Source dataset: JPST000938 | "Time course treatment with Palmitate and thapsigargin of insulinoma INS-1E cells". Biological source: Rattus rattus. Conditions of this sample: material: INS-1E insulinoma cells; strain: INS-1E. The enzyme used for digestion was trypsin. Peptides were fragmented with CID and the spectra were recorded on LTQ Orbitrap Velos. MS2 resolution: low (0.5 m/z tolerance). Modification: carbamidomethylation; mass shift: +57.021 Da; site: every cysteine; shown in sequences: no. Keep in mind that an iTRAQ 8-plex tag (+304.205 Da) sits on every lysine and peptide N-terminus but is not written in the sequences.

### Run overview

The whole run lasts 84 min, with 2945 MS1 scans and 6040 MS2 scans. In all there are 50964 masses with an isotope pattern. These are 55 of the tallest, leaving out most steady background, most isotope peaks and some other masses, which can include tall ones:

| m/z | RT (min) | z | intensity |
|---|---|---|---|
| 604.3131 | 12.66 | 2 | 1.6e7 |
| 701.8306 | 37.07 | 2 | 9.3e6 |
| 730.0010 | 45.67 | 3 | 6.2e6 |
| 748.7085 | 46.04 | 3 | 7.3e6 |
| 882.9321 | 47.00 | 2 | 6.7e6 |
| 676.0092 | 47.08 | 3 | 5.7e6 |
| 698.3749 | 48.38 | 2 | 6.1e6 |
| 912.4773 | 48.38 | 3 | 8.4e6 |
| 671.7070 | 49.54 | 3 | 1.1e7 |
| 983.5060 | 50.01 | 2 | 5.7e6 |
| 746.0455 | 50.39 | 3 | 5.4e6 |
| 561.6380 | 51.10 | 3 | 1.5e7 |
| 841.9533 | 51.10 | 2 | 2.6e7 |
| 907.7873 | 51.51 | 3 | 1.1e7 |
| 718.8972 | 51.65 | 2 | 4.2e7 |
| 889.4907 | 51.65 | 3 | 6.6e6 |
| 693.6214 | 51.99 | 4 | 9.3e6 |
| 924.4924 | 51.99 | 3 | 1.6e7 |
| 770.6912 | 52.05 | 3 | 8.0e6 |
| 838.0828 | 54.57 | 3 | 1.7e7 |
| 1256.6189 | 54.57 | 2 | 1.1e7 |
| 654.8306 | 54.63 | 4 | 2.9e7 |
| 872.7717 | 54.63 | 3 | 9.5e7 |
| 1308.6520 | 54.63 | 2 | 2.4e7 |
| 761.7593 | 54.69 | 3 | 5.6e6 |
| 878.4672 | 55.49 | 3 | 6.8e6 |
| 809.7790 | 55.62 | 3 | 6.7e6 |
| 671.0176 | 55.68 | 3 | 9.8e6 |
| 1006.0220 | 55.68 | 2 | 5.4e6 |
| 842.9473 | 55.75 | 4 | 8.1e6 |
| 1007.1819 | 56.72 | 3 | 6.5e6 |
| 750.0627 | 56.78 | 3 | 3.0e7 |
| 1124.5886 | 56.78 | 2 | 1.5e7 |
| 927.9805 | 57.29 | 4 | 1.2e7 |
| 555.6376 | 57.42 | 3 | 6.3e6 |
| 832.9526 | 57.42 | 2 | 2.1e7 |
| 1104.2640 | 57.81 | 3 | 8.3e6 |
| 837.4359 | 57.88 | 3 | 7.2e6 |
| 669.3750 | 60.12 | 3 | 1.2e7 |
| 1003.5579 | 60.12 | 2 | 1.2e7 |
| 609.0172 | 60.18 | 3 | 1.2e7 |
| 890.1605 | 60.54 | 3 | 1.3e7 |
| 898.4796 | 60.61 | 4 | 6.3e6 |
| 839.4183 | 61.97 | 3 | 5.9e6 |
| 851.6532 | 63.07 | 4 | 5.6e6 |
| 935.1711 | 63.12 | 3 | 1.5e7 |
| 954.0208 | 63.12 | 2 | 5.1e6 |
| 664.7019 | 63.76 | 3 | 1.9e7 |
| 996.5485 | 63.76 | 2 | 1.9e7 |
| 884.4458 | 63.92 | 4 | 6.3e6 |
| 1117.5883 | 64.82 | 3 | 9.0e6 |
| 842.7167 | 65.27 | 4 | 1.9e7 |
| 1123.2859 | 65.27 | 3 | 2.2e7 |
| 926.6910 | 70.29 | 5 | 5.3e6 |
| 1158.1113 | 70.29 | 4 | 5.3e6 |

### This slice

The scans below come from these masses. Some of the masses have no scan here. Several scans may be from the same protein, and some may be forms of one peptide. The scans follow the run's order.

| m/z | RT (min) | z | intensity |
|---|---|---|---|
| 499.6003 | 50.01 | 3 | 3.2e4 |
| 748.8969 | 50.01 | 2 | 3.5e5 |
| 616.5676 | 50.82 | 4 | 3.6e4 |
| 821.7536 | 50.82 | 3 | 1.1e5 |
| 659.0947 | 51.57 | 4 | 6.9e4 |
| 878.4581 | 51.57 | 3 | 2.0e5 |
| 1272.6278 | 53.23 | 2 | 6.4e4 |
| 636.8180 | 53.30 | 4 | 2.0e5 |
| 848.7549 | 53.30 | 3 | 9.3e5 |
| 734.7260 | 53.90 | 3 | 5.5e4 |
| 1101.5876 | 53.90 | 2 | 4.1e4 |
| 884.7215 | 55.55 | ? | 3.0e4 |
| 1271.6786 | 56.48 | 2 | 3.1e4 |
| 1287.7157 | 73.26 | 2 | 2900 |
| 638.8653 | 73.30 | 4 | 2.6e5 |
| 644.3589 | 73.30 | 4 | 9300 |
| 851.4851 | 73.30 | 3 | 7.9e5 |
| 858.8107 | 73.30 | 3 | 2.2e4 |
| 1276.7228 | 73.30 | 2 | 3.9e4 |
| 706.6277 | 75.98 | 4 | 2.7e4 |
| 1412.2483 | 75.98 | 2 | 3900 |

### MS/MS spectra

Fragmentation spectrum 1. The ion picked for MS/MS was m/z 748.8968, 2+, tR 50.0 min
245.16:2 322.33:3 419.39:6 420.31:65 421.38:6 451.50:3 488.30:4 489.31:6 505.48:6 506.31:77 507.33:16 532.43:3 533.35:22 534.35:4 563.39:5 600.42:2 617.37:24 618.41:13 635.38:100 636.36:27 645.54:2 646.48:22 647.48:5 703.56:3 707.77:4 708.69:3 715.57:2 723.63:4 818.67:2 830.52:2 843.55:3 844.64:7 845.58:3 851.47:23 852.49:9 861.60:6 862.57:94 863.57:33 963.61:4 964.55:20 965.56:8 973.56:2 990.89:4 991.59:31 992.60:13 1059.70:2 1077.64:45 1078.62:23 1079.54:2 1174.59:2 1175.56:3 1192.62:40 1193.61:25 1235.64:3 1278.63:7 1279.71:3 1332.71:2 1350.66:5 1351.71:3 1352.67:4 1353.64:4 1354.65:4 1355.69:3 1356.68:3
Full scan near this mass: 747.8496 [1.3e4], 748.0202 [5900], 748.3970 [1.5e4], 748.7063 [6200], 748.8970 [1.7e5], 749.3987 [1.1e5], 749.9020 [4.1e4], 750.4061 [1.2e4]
Interpretation: DLLTDEPFSR [95%]
Source protein: RING-type E3 ubiquitin-protein ligase PPIL2 (Ppil2, A6JSN3, Rattus norvegicus)
Peak annotations: 245.16 [y2-NH3]; 420.31 [b1]; 421.38 [b1+i]; 488.30 [y4-H2O]; 489.31 [y4-NH3]; 505.48 [a2]; 506.31 [y4]; 507.33 [y4+i]; 533.35 [b2]; 534.35 [b2+i]; 617.37 [y5-H2O]; 635.38 [y5]; 636.36 [y5+i]; 646.48 [b3]; 647.48 [b3+i]; 844.64 [b5-H2O]; 845.58 [b5-H2O+i]; 851.47 [y7]; 852.49 [y7+i]; 862.57 [b5]; 863.57 [b5+i]; 963.61 [a6]; 964.55 [y8]; 965.56 [y8+i]; 973.56 [b6-H2O]; 991.59 [b6]; 992.60 [b6+i]; 1059.70 [y9-H2O]; 1077.64 [y9]; 1078.62 [y9+i]; 1235.64 [b8]

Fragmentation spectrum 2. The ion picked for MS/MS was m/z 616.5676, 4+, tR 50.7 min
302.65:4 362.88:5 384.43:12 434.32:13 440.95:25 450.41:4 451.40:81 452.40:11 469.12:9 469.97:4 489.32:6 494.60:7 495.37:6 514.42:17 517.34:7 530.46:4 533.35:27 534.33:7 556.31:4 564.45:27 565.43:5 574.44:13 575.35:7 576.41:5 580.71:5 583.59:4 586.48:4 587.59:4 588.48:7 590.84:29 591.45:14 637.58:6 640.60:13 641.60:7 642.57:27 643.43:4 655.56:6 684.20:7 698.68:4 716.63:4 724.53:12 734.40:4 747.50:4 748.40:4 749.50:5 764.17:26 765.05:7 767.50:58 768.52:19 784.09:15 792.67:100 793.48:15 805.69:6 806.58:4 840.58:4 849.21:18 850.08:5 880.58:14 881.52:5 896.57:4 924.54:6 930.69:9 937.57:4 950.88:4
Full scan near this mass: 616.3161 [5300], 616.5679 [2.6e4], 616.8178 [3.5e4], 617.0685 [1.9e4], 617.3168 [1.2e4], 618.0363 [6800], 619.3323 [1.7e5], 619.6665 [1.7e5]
Interpretation: EVAYLGNEVSDEECLK [99%]
Source protein: N-acylneuraminate cytidylyltransferase (Cmas, P69060, Rattus norvegicus)
Peak annotations: 384.43 [b4^2]; 434.32 [b1]; 440.95 [b5^2]; 451.40 [y1]; 452.40 [y1+i]; 533.35 [b2]; 534.33 [b2+i]; 564.45 [y2]; 565.43 [y2+i]; 590.84 [b8^2]; 640.60 [b9^2]; 642.57 [y8^2]; 724.53 [y3]; 749.50 [b4-H2O]; 764.17 [y10^2]; 767.50 [b4]; 768.52 [b4+i]; 792.67 [y11^2]; 849.21 [y12^2]; 880.58 [b5]; 881.52 [b5+i]; 930.69 [y13^2]; 937.57 [b6]

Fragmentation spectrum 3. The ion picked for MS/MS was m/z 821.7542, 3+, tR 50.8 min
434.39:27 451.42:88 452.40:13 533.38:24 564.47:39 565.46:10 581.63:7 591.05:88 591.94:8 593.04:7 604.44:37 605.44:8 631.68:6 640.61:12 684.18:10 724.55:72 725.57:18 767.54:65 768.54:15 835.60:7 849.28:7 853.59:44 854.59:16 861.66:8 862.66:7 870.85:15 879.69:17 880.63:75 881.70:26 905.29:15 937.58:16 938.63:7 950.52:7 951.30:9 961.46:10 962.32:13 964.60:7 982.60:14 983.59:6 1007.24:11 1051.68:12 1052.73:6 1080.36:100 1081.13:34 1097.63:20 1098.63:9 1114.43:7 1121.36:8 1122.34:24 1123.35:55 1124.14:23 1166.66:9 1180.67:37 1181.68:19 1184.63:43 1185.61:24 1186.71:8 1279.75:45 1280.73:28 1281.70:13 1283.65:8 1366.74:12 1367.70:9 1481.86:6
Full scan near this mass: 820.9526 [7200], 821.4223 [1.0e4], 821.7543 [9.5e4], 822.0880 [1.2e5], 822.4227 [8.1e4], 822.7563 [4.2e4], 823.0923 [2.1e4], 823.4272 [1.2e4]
Same neutral mass as scan 2, at another charge and at about the same time. The peaks in common include that scan's b5, b6, b8^2, b9^2, y1, y2, y3 and y12^2.
Interpretation: EVAYLGNEVSDEECLK [99%]
Source protein: N-acylneuraminate cytidylyltransferase (Cmas, P69060, Rattus norvegicus)
Peak annotations: 434.39 [b1 or y1-NH3]; 451.42 [y1]; 452.40 [y1+i]; 533.38 [b2]; 564.47 [y2]; 565.46 [y2+i]; 591.05 [b8^2]; 604.44 [b3]; 605.44 [b3+i]; 640.61 [b9^2]; 684.18 [b10^2]; 724.55 [y3]; 725.57 [y3+i]; 767.54 [b4]; 768.54 [b4+i]; 835.60 [y4-H2O]; 849.28 [y12^2]; 853.59 [y4]; 854.59 [y4+i]; 861.66 [b13-H2O^2]; 870.85 [b13^2]; 880.63 [b5]; 881.70 [b5+i]; 937.58 [b6]; 938.63 [b6+i]; 950.52 [b14^2]; 964.60 [y5-H2O]; 982.60 [y5]; 983.59 [y5+i]; 1007.24 [b15^2]; 1051.68 [b7]; 1052.73 [b7+i]; 1097.63 [y6]; 1098.63 [y6+i]; 1166.66 [y7-H2O]; 1180.67 [b8]; 1181.68 [b8+i]; 1184.63 [y7]; 1185.61 [y7+i]; 1279.75 [b9]; 1280.73 [b9+i]; 1283.65 [y8]; 1366.74 [b10]; 1367.70 [b10+i]; 1481.86 [b11]

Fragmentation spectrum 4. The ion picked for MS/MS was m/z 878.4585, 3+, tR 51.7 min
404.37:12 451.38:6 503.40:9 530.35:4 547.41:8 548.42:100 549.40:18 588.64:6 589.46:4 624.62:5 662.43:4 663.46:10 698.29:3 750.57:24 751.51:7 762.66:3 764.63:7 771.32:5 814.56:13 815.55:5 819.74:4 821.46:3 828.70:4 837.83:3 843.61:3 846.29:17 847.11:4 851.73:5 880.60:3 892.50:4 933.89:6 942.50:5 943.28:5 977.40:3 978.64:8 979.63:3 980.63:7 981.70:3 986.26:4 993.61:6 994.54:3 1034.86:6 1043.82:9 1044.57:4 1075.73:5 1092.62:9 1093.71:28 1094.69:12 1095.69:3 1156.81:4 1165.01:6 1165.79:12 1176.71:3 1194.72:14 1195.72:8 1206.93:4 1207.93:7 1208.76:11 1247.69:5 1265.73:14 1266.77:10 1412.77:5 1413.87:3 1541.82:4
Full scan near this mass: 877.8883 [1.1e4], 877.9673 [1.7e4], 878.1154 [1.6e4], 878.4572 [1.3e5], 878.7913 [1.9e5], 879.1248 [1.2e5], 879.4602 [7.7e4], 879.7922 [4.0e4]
Interpretation: VVGGFDTLTAM[+15.9949]ENVESDPK [99%]
Source protein: RING-type E3 ubiquitin-protein ligase PPIL2 (Ppil2, A6JSN3, Rattus norvegicus)
Peak annotations: 404.37 [b1]; 451.38 [y1]; 503.40 [b2]; 548.42 [y2]; 549.40 [y2+i]; 663.46 [y3]; 750.57 [y4]; 751.51 [y4+i]; 764.63 [b5]; 942.50 [b15^2]; 978.64 [y6]; 979.63 [y6+i]; 980.63 [b7]; 981.70 [b7+i]; 1043.82 [b17^2]; 1092.62 [y7]; 1093.71 [b8]; 1094.69 [b8+i]; 1176.71 [b9-H2O]; 1194.72 [b9]; 1195.72 [b9+i]; 1265.73 [b10]; 1266.77 [b10+i]; 1412.77 [b11]; 1413.87 [b11+i]; 1541.82 [b12]

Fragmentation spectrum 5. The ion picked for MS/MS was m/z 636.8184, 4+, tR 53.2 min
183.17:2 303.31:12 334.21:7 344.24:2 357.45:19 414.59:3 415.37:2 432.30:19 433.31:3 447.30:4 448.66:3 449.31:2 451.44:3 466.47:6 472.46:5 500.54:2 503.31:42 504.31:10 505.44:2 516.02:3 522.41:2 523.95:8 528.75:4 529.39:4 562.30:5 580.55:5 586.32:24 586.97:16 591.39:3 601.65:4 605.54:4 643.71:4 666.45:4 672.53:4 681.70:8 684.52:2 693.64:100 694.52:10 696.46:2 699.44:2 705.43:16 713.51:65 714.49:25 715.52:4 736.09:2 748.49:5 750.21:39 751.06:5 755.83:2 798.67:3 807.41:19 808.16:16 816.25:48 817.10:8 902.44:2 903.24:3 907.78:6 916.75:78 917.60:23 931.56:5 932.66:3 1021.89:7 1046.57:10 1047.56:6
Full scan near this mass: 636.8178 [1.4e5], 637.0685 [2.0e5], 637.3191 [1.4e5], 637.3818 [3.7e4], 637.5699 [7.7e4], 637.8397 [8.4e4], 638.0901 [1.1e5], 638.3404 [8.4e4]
Interpretation: AEHSVDIDVDIDW[+31.9898]PIAEQR [90%]
Source protein: N-acylneuraminate cytidylyltransferase (Cmas, P69060, Rattus norvegicus)
Peak annotations: 303.31 [y2]; 357.45 [y6^2]; 432.30 [y3]; 433.31 [y3+i]; 503.31 [y4]; 504.31 [y4+i]; 580.55 [y9^2]; 586.32 [b8^2]; 693.64 [b10^2]; 696.46 [y6-NH3]; 713.51 [y6]; 714.49 [y6+i]; 750.21 [b11^2]; 807.41 [b12^2]; 916.75 [b13^2]; 931.56 [y7]; 932.66 [y7+i]; 1046.57 [y8]; 1047.56 [y8+i]

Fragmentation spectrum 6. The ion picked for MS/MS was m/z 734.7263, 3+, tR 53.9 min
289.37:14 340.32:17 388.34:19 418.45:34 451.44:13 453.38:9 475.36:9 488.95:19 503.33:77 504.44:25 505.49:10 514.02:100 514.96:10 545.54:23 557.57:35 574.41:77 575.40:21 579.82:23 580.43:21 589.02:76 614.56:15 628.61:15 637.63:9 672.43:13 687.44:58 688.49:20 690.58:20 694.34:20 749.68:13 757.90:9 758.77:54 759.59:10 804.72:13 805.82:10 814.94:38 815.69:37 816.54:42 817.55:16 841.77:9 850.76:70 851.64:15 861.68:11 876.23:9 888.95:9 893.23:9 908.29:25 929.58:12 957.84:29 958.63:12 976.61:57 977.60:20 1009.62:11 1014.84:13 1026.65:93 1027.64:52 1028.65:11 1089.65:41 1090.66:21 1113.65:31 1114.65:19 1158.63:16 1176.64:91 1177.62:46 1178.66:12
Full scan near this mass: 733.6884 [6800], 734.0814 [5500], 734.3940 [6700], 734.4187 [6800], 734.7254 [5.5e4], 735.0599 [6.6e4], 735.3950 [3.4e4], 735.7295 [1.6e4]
Interpretation: LGSQGGGDLSPLELADVNR [99%]
Source protein: Protein FAM234B (Fam234b, D3ZWJ9, Rattus norvegicus)
Peak annotations: 289.37 [y2]; 388.34 [y3]; 418.45 [b1]; 475.36 [b2]; 503.33 [y4]; 504.44 [y4+i]; 514.02 [y9^2]; 545.54 [b9^2]; 557.57 [y10^2]; 574.41 [y5]; 575.40 [y5+i]; 589.02 [b10^2]; 628.61 [b11-H2O^2]; 637.63 [b11^2]; 672.43 [b4-H2O]; 687.44 [y6]; 688.49 [y6+i]; 690.58 [b4]; 749.68 [b13-H2O^2]; 758.77 [b13^2]; 814.94 [b14^2]; 816.54 [y7]; 817.55 [y7+i]; 841.77 [b15-H2O^2]; 850.76 [b15^2]; 861.68 [b7]; 893.23 [y18^2]; 908.29 [b16^2]; 929.58 [y8]; 957.84 [b17^2]; 976.61 [b8]; 977.60 [b8+i]; 1009.62 [y9-NH3]; 1014.84 [b18^2]; 1026.65 [y9]; 1027.64 [y9+i]; 1089.65 [b9]; 1090.66 [b9+i]; 1113.65 [y10]; 1114.65 [y10+i]; 1158.63 [b10-H2O]; 1176.64 [b10]; 1177.62 [b10+i]

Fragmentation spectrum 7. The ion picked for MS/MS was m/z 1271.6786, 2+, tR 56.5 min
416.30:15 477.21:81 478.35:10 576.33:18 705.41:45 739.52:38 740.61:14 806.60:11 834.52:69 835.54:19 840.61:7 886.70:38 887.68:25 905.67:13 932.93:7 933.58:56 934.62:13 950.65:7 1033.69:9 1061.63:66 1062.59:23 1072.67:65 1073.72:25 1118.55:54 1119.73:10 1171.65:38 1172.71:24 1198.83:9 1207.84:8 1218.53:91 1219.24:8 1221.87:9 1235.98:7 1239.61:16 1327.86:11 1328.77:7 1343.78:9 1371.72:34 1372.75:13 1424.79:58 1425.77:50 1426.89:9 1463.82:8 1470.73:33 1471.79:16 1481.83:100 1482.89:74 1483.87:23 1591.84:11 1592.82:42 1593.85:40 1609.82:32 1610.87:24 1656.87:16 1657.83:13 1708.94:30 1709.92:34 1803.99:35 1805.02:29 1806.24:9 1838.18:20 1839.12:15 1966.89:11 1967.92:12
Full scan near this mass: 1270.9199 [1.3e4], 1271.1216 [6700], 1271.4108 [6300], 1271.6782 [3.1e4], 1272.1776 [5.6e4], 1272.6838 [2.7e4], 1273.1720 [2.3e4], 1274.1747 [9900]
Interpretation: GDVEEVQGPGVVGEFPIISPGR [99%]
Source protein: F-box only protein 3 (Fbxo3, D4ABP9, Rattus norvegicus)
Peak annotations: 416.30 [y4]; 477.21 [b2]; 478.35 [b2+i]; 576.33 [b3]; 705.41 [b4]; 739.52 [y7]; 740.61 [y7+i]; 806.60 [a5]; 834.52 [b5]; 835.54 [b5+i]; 886.70 [y8]; 887.68 [y8+i]; 905.67 [a6]; 933.58 [b6]; 934.62 [b6+i]; 1033.69 [y20^2 or a7]; 1061.63 [b7]; 1062.59 [b7+i]; 1072.67 [y10]; 1073.72 [y10+i]; 1118.55 [b8]; 1119.73 [b8+i]; 1171.65 [y11]; 1172.71 [y11+i]; 1327.86 [y13]; 1328.77 [y13+i]; 1343.78 [a11]; 1371.72 [b11]; 1372.75 [b11+i]; 1424.79 [y14]; 1425.77 [y14+i]; 1463.82 [y15-H2O]; 1470.73 [b12]; 1471.79 [b12+i]; 1481.83 [y15]; 1482.89 [y15+i]; 1591.84 [y16-H2O]; 1609.82 [y16]; 1610.87 [y16+i]; 1656.87 [b14]; 1657.83 [b14+i]; 1708.94 [y17]; 1709.92 [y17+i]; 1803.99 [b15]; 1805.02 [b15+i]; 1838.18 [y18]; 1839.12 [y18+i]; 1966.89 [y19]; 1967.92 [y19+i]

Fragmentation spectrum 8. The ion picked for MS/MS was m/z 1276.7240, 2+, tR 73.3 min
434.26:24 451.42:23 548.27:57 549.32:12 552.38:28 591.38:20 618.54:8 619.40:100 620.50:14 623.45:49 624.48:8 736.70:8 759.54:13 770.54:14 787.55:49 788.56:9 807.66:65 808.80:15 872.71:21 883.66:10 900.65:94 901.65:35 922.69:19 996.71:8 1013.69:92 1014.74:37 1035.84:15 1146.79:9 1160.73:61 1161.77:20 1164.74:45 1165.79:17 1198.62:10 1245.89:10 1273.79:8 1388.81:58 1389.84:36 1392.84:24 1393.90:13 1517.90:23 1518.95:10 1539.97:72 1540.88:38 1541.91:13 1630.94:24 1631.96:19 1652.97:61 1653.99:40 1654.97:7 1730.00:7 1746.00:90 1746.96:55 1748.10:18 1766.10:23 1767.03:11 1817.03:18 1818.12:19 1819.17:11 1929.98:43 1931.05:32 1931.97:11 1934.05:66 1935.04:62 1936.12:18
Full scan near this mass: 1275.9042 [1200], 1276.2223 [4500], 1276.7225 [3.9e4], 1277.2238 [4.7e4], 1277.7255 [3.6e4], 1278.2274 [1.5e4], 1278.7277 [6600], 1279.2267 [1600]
Interpretation: ENAPAIIFIDEIDAIATK [99%]
Source protein: 26S proteasome regulatory subunit 6B (Psmc4, Q63570, Rattus norvegicus)
Peak annotations: 434.26 [b1]; 451.42 [y1]; 548.27 [b2]; 549.32 [b2+i]; 552.38 [y2]; 591.38 [a3]; 619.40 [b3]; 620.50 [b3+i]; 623.45 [y3]; 624.48 [y3+i]; 736.70 [y4]; 759.54 [a5]; 770.54 [b5-NH3 or y11^2]; 787.55 [b5]; 788.56 [b5+i]; 807.66 [y5]; 808.80 [y5+i]; 883.66 [y13^2 or b6-NH3]; 900.65 [b6]; 901.65 [b6+i]; 922.69 [y6]; 996.71 [b7-NH3]; 1013.69 [b7]; 1014.74 [b7+i]; 1035.84 [y7]; 1146.79 [y8-H2O]; 1160.73 [b8]; 1161.77 [b8+i]; 1164.74 [y8]; 1165.79 [y8+i]; 1273.79 [b9]; 1388.81 [b10]; 1389.84 [b10+i]; 1392.84 [y10]; 1393.90 [y10+i]; 1517.90 [b11]; 1518.95 [b11+i]; 1539.97 [y11]; 1540.88 [y11+i]; 1630.94 [b12]; 1631.96 [b12+i]; 1652.97 [y12]; 1653.99 [y12+i]; 1746.00 [b13]; 1746.96 [b13+i]; 1766.10 [y13]; 1767.03 [y13+i]; 1817.03 [b14]; 1818.12 [b14+i]; 1929.98 [b15]; 1931.05 [b15+i]; 1934.05 [y15]; 1935.04 [y15+i]

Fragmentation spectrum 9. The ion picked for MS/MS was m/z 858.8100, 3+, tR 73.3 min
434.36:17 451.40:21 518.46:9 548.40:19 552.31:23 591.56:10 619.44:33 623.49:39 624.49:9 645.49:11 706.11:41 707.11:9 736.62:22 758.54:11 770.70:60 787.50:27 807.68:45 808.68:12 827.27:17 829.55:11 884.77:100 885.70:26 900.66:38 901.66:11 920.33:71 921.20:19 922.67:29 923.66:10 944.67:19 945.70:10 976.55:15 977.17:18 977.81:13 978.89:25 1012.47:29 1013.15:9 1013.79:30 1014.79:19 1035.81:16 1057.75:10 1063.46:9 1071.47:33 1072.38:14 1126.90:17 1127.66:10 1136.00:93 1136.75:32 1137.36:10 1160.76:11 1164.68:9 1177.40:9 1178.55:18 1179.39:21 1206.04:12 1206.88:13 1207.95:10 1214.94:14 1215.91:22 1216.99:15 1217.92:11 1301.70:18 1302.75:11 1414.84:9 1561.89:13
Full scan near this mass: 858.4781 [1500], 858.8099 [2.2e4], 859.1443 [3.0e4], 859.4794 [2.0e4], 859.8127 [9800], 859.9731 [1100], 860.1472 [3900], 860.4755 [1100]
Relative to scan 8, this peptide measures about 21.97 Da heavier. Recurring here: scan 8's b8, y1, y3, y4, y5, y6, y7 and y8. Moved by the same mass: that scan's y10 to 1414.84, y11 to 1561.89.
Interpretation: ENAPAIIFIDEIDAIATK and a sodium ion in place of a proton (+21.982 Da), position not fixed by the fragments [90%]
Source protein: 26S proteasome regulatory subunit 6B (Psmc4, Q63570, Rattus norvegicus)
Peak annotations: 434.36 [b1]; 451.40 [y1]; 518.46 [y7^2]; 548.40 [b2]; 619.44 [b3]; 623.49 [y3]; 624.49 [y3+i]; 706.11 [b10^2]; 736.62 [y4]; 770.70 [b11^2]; 787.50 [b5]; 807.68 [y5]; 808.68 [y5+i]; 827.27 [b12^2]; 884.77 [b13^2]; 900.66 [b6]; 901.66 [b6+i]; 920.33 [b14^2]; 922.67 [y6]; 923.66 [y6+i]; 976.55 [b15^2]; 978.89 [y15^2]; 1012.47 [b16^2]; 1013.79 [b7]; 1014.79 [b7+i]; 1035.81 [y7]; 1071.47 [y17^2]; 1160.76 [b8]; 1164.68 [y8]; 1301.70 [y9]; 1302.75 [y9+i]; 1414.84 [y10]; 1561.89 [y11]

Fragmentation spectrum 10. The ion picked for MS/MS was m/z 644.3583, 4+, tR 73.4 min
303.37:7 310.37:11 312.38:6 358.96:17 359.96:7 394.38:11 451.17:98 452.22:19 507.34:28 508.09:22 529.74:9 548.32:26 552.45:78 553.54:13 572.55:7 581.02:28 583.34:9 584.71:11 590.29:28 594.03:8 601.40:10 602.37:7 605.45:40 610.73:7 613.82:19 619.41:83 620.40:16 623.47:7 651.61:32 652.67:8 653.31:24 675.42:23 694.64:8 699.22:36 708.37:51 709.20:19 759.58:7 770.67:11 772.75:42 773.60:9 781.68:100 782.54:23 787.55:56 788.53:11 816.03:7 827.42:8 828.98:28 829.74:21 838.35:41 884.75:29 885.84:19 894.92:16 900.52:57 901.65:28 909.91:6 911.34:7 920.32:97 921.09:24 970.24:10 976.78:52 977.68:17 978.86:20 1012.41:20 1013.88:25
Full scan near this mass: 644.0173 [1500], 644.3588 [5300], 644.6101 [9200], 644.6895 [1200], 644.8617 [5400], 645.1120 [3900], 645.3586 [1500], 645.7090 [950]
The same neutral mass as scan 9, in a different charge state and at about the same time. A modification may sit on another residue here, which would move the fragments between the two sites. Recurring here: scan 9's b6, b13^2, b14^2, b15^2, b16^2, y1, y3 and y15^2.
Interpretation: ENAPAIIFIDEIDAIATK + a sodium ion in place of a proton (+21.982 Da) (site open) [90%]
Source protein: 26S proteasome regulatory subunit 6B (Psmc4, Q63570, Rattus norvegicus)
Peak annotations: 312.38 [y3^2]; 451.17 [y1]; 452.22 [y1+i]; 548.32 [b2]; 552.45 [y2]; 553.54 [y2+i]; 594.03 [y8^2]; 601.40 [b3-H2O]; 619.41 [b3]; 620.40 [b3+i]; 623.47 [y3]; 651.61 [y9^2]; 708.37 [y10^2]; 781.68 [y11^2]; 787.55 [b5]; 788.53 [b5+i]; 816.03 [b12^2]; 838.35 [y12^2]; 884.75 [b13^2]; 894.92 [y13^2]; 900.52 [b6]; 901.65 [b6+i]; 920.32 [b14^2]; 976.78 [b15^2]; 978.86 [y15^2]; 1012.41 [b16^2]

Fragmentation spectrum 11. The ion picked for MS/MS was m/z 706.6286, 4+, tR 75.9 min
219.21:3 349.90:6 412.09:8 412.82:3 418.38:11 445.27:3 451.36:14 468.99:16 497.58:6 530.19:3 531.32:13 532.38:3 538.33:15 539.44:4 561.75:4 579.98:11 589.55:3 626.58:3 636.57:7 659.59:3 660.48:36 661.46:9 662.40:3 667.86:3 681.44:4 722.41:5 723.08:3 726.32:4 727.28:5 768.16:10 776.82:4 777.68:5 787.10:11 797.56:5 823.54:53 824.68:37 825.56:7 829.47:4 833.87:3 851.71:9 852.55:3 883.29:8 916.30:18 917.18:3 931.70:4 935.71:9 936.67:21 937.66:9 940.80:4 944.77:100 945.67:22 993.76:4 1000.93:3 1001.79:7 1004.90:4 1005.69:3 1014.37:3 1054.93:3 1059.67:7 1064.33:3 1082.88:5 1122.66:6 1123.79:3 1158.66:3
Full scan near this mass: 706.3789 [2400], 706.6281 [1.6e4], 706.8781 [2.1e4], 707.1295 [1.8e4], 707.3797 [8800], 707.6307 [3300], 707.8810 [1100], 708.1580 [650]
Interpretation: IIEYIGEEEATLVDFVCSK [99%]
Source protein: RNA-binding protein 25 (Rbm25, A0A8I6GMR5, Rattus norvegicus)
Peak annotations: 418.38 [b1]; 451.36 [y1]; 468.99 [b5^2]; 531.32 [b2]; 532.38 [b2+i]; 538.33 [y2]; 539.44 [y2+i]; 579.98 [y7^2]; 660.48 [b3]; 661.46 [b3+i]; 681.44 [y3-NH3]; 722.41 [y10^2]; 768.16 [b11-H2O^2]; 787.10 [y11^2]; 797.56 [y4]; 823.54 [b4]; 851.71 [y12^2]; 916.30 [y13^2]; 935.71 [y14-H2O^2]; 936.67 [b5]; 937.66 [b5+i]; 944.77 [y14^2]; 993.76 [b6]; 1059.67 [y6]; 1122.66 [b7]; 1123.79 [b7+i]; 1158.66 [y7]

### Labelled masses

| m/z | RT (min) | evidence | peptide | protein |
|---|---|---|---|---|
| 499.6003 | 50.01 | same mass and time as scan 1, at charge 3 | DLLTDEPFSR | Ppil2 |
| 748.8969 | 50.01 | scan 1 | DLLTDEPFSR | Ppil2 |
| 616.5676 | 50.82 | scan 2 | EVAYLGNEVSDEECLK | Cmas |
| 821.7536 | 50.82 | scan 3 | EVAYLGNEVSDEECLK | Cmas |
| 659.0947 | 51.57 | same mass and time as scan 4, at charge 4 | VVGGFDTLTAM[+15.9949]ENVESDPK | Ppil2 |
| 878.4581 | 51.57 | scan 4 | VVGGFDTLTAM[+15.9949]ENVESDPK | Ppil2 |
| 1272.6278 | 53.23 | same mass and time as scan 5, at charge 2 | AEHSVDIDVDIDW[+31.9898]PIAEQR | Cmas |
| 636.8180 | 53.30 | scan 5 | AEHSVDIDVDIDW[+31.9898]PIAEQR | Cmas |
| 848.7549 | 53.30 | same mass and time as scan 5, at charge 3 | AEHSVDIDVDIDW[+31.9898]PIAEQR | Cmas |
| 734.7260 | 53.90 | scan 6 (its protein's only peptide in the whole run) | LGSQGGGDLSPLELADVNR | Fam234b (rests on one peptide) |
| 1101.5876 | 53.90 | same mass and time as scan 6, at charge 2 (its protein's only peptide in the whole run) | LGSQGGGDLSPLELADVNR | Fam234b (rests on one peptide) |
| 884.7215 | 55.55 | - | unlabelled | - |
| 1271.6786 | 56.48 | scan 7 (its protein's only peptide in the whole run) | GDVEEVQGPGVVGEFPIISPGR | Fbxo3 (rests on one peptide) |
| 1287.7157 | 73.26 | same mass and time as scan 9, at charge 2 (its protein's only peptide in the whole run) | ENAPAIIFIDEIDAIATK with a sodium ion in place of a proton (+21.982 Da); the site is not settled | Psmc4 (rests on one peptide) |
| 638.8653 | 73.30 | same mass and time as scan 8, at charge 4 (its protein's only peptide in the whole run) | ENAPAIIFIDEIDAIATK | Psmc4 (rests on one peptide) |
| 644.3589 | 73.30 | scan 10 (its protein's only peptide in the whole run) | ENAPAIIFIDEIDAIATK, carrying a sodium ion in place of a proton (+21.982 Da) at an undetermined site | Psmc4 (rests on one peptide) |
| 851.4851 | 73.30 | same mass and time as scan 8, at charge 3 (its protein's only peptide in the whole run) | ENAPAIIFIDEIDAIATK | Psmc4 (rests on one peptide) |
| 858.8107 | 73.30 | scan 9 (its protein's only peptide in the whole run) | ENAPAIIFIDEIDAIATK and a sodium ion in place of a proton (+21.982 Da), position not fixed by the fragments | Psmc4 (rests on one peptide) |
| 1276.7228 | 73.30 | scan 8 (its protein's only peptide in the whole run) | ENAPAIIFIDEIDAIATK | Psmc4 (rests on one peptide) |
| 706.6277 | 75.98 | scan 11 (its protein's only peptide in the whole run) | IIEYIGEEEATLVDFVCSK | Rbm25 (rests on one peptide) |
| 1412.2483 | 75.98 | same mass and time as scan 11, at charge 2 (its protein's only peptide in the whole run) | IIEYIGEEEATLVDFVCSK | Rbm25 (rests on one peptide) |

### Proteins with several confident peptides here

- Scans 1 and 4: 2 peptides of RING-type E3 ubiquitin-protein ligase PPIL2 (Ppil2, A6JSN3, Rattus norvegicus). These scans cover residues 143-152 and 400-418 of its 546 residues.
- Scans 2, 3 and 5: 2 peptides of N-acylneuraminate cytidylyltransferase (Cmas, P69060, Rattus norvegicus). These scans cover residues 240-258 and 365-380 of its 432 residues.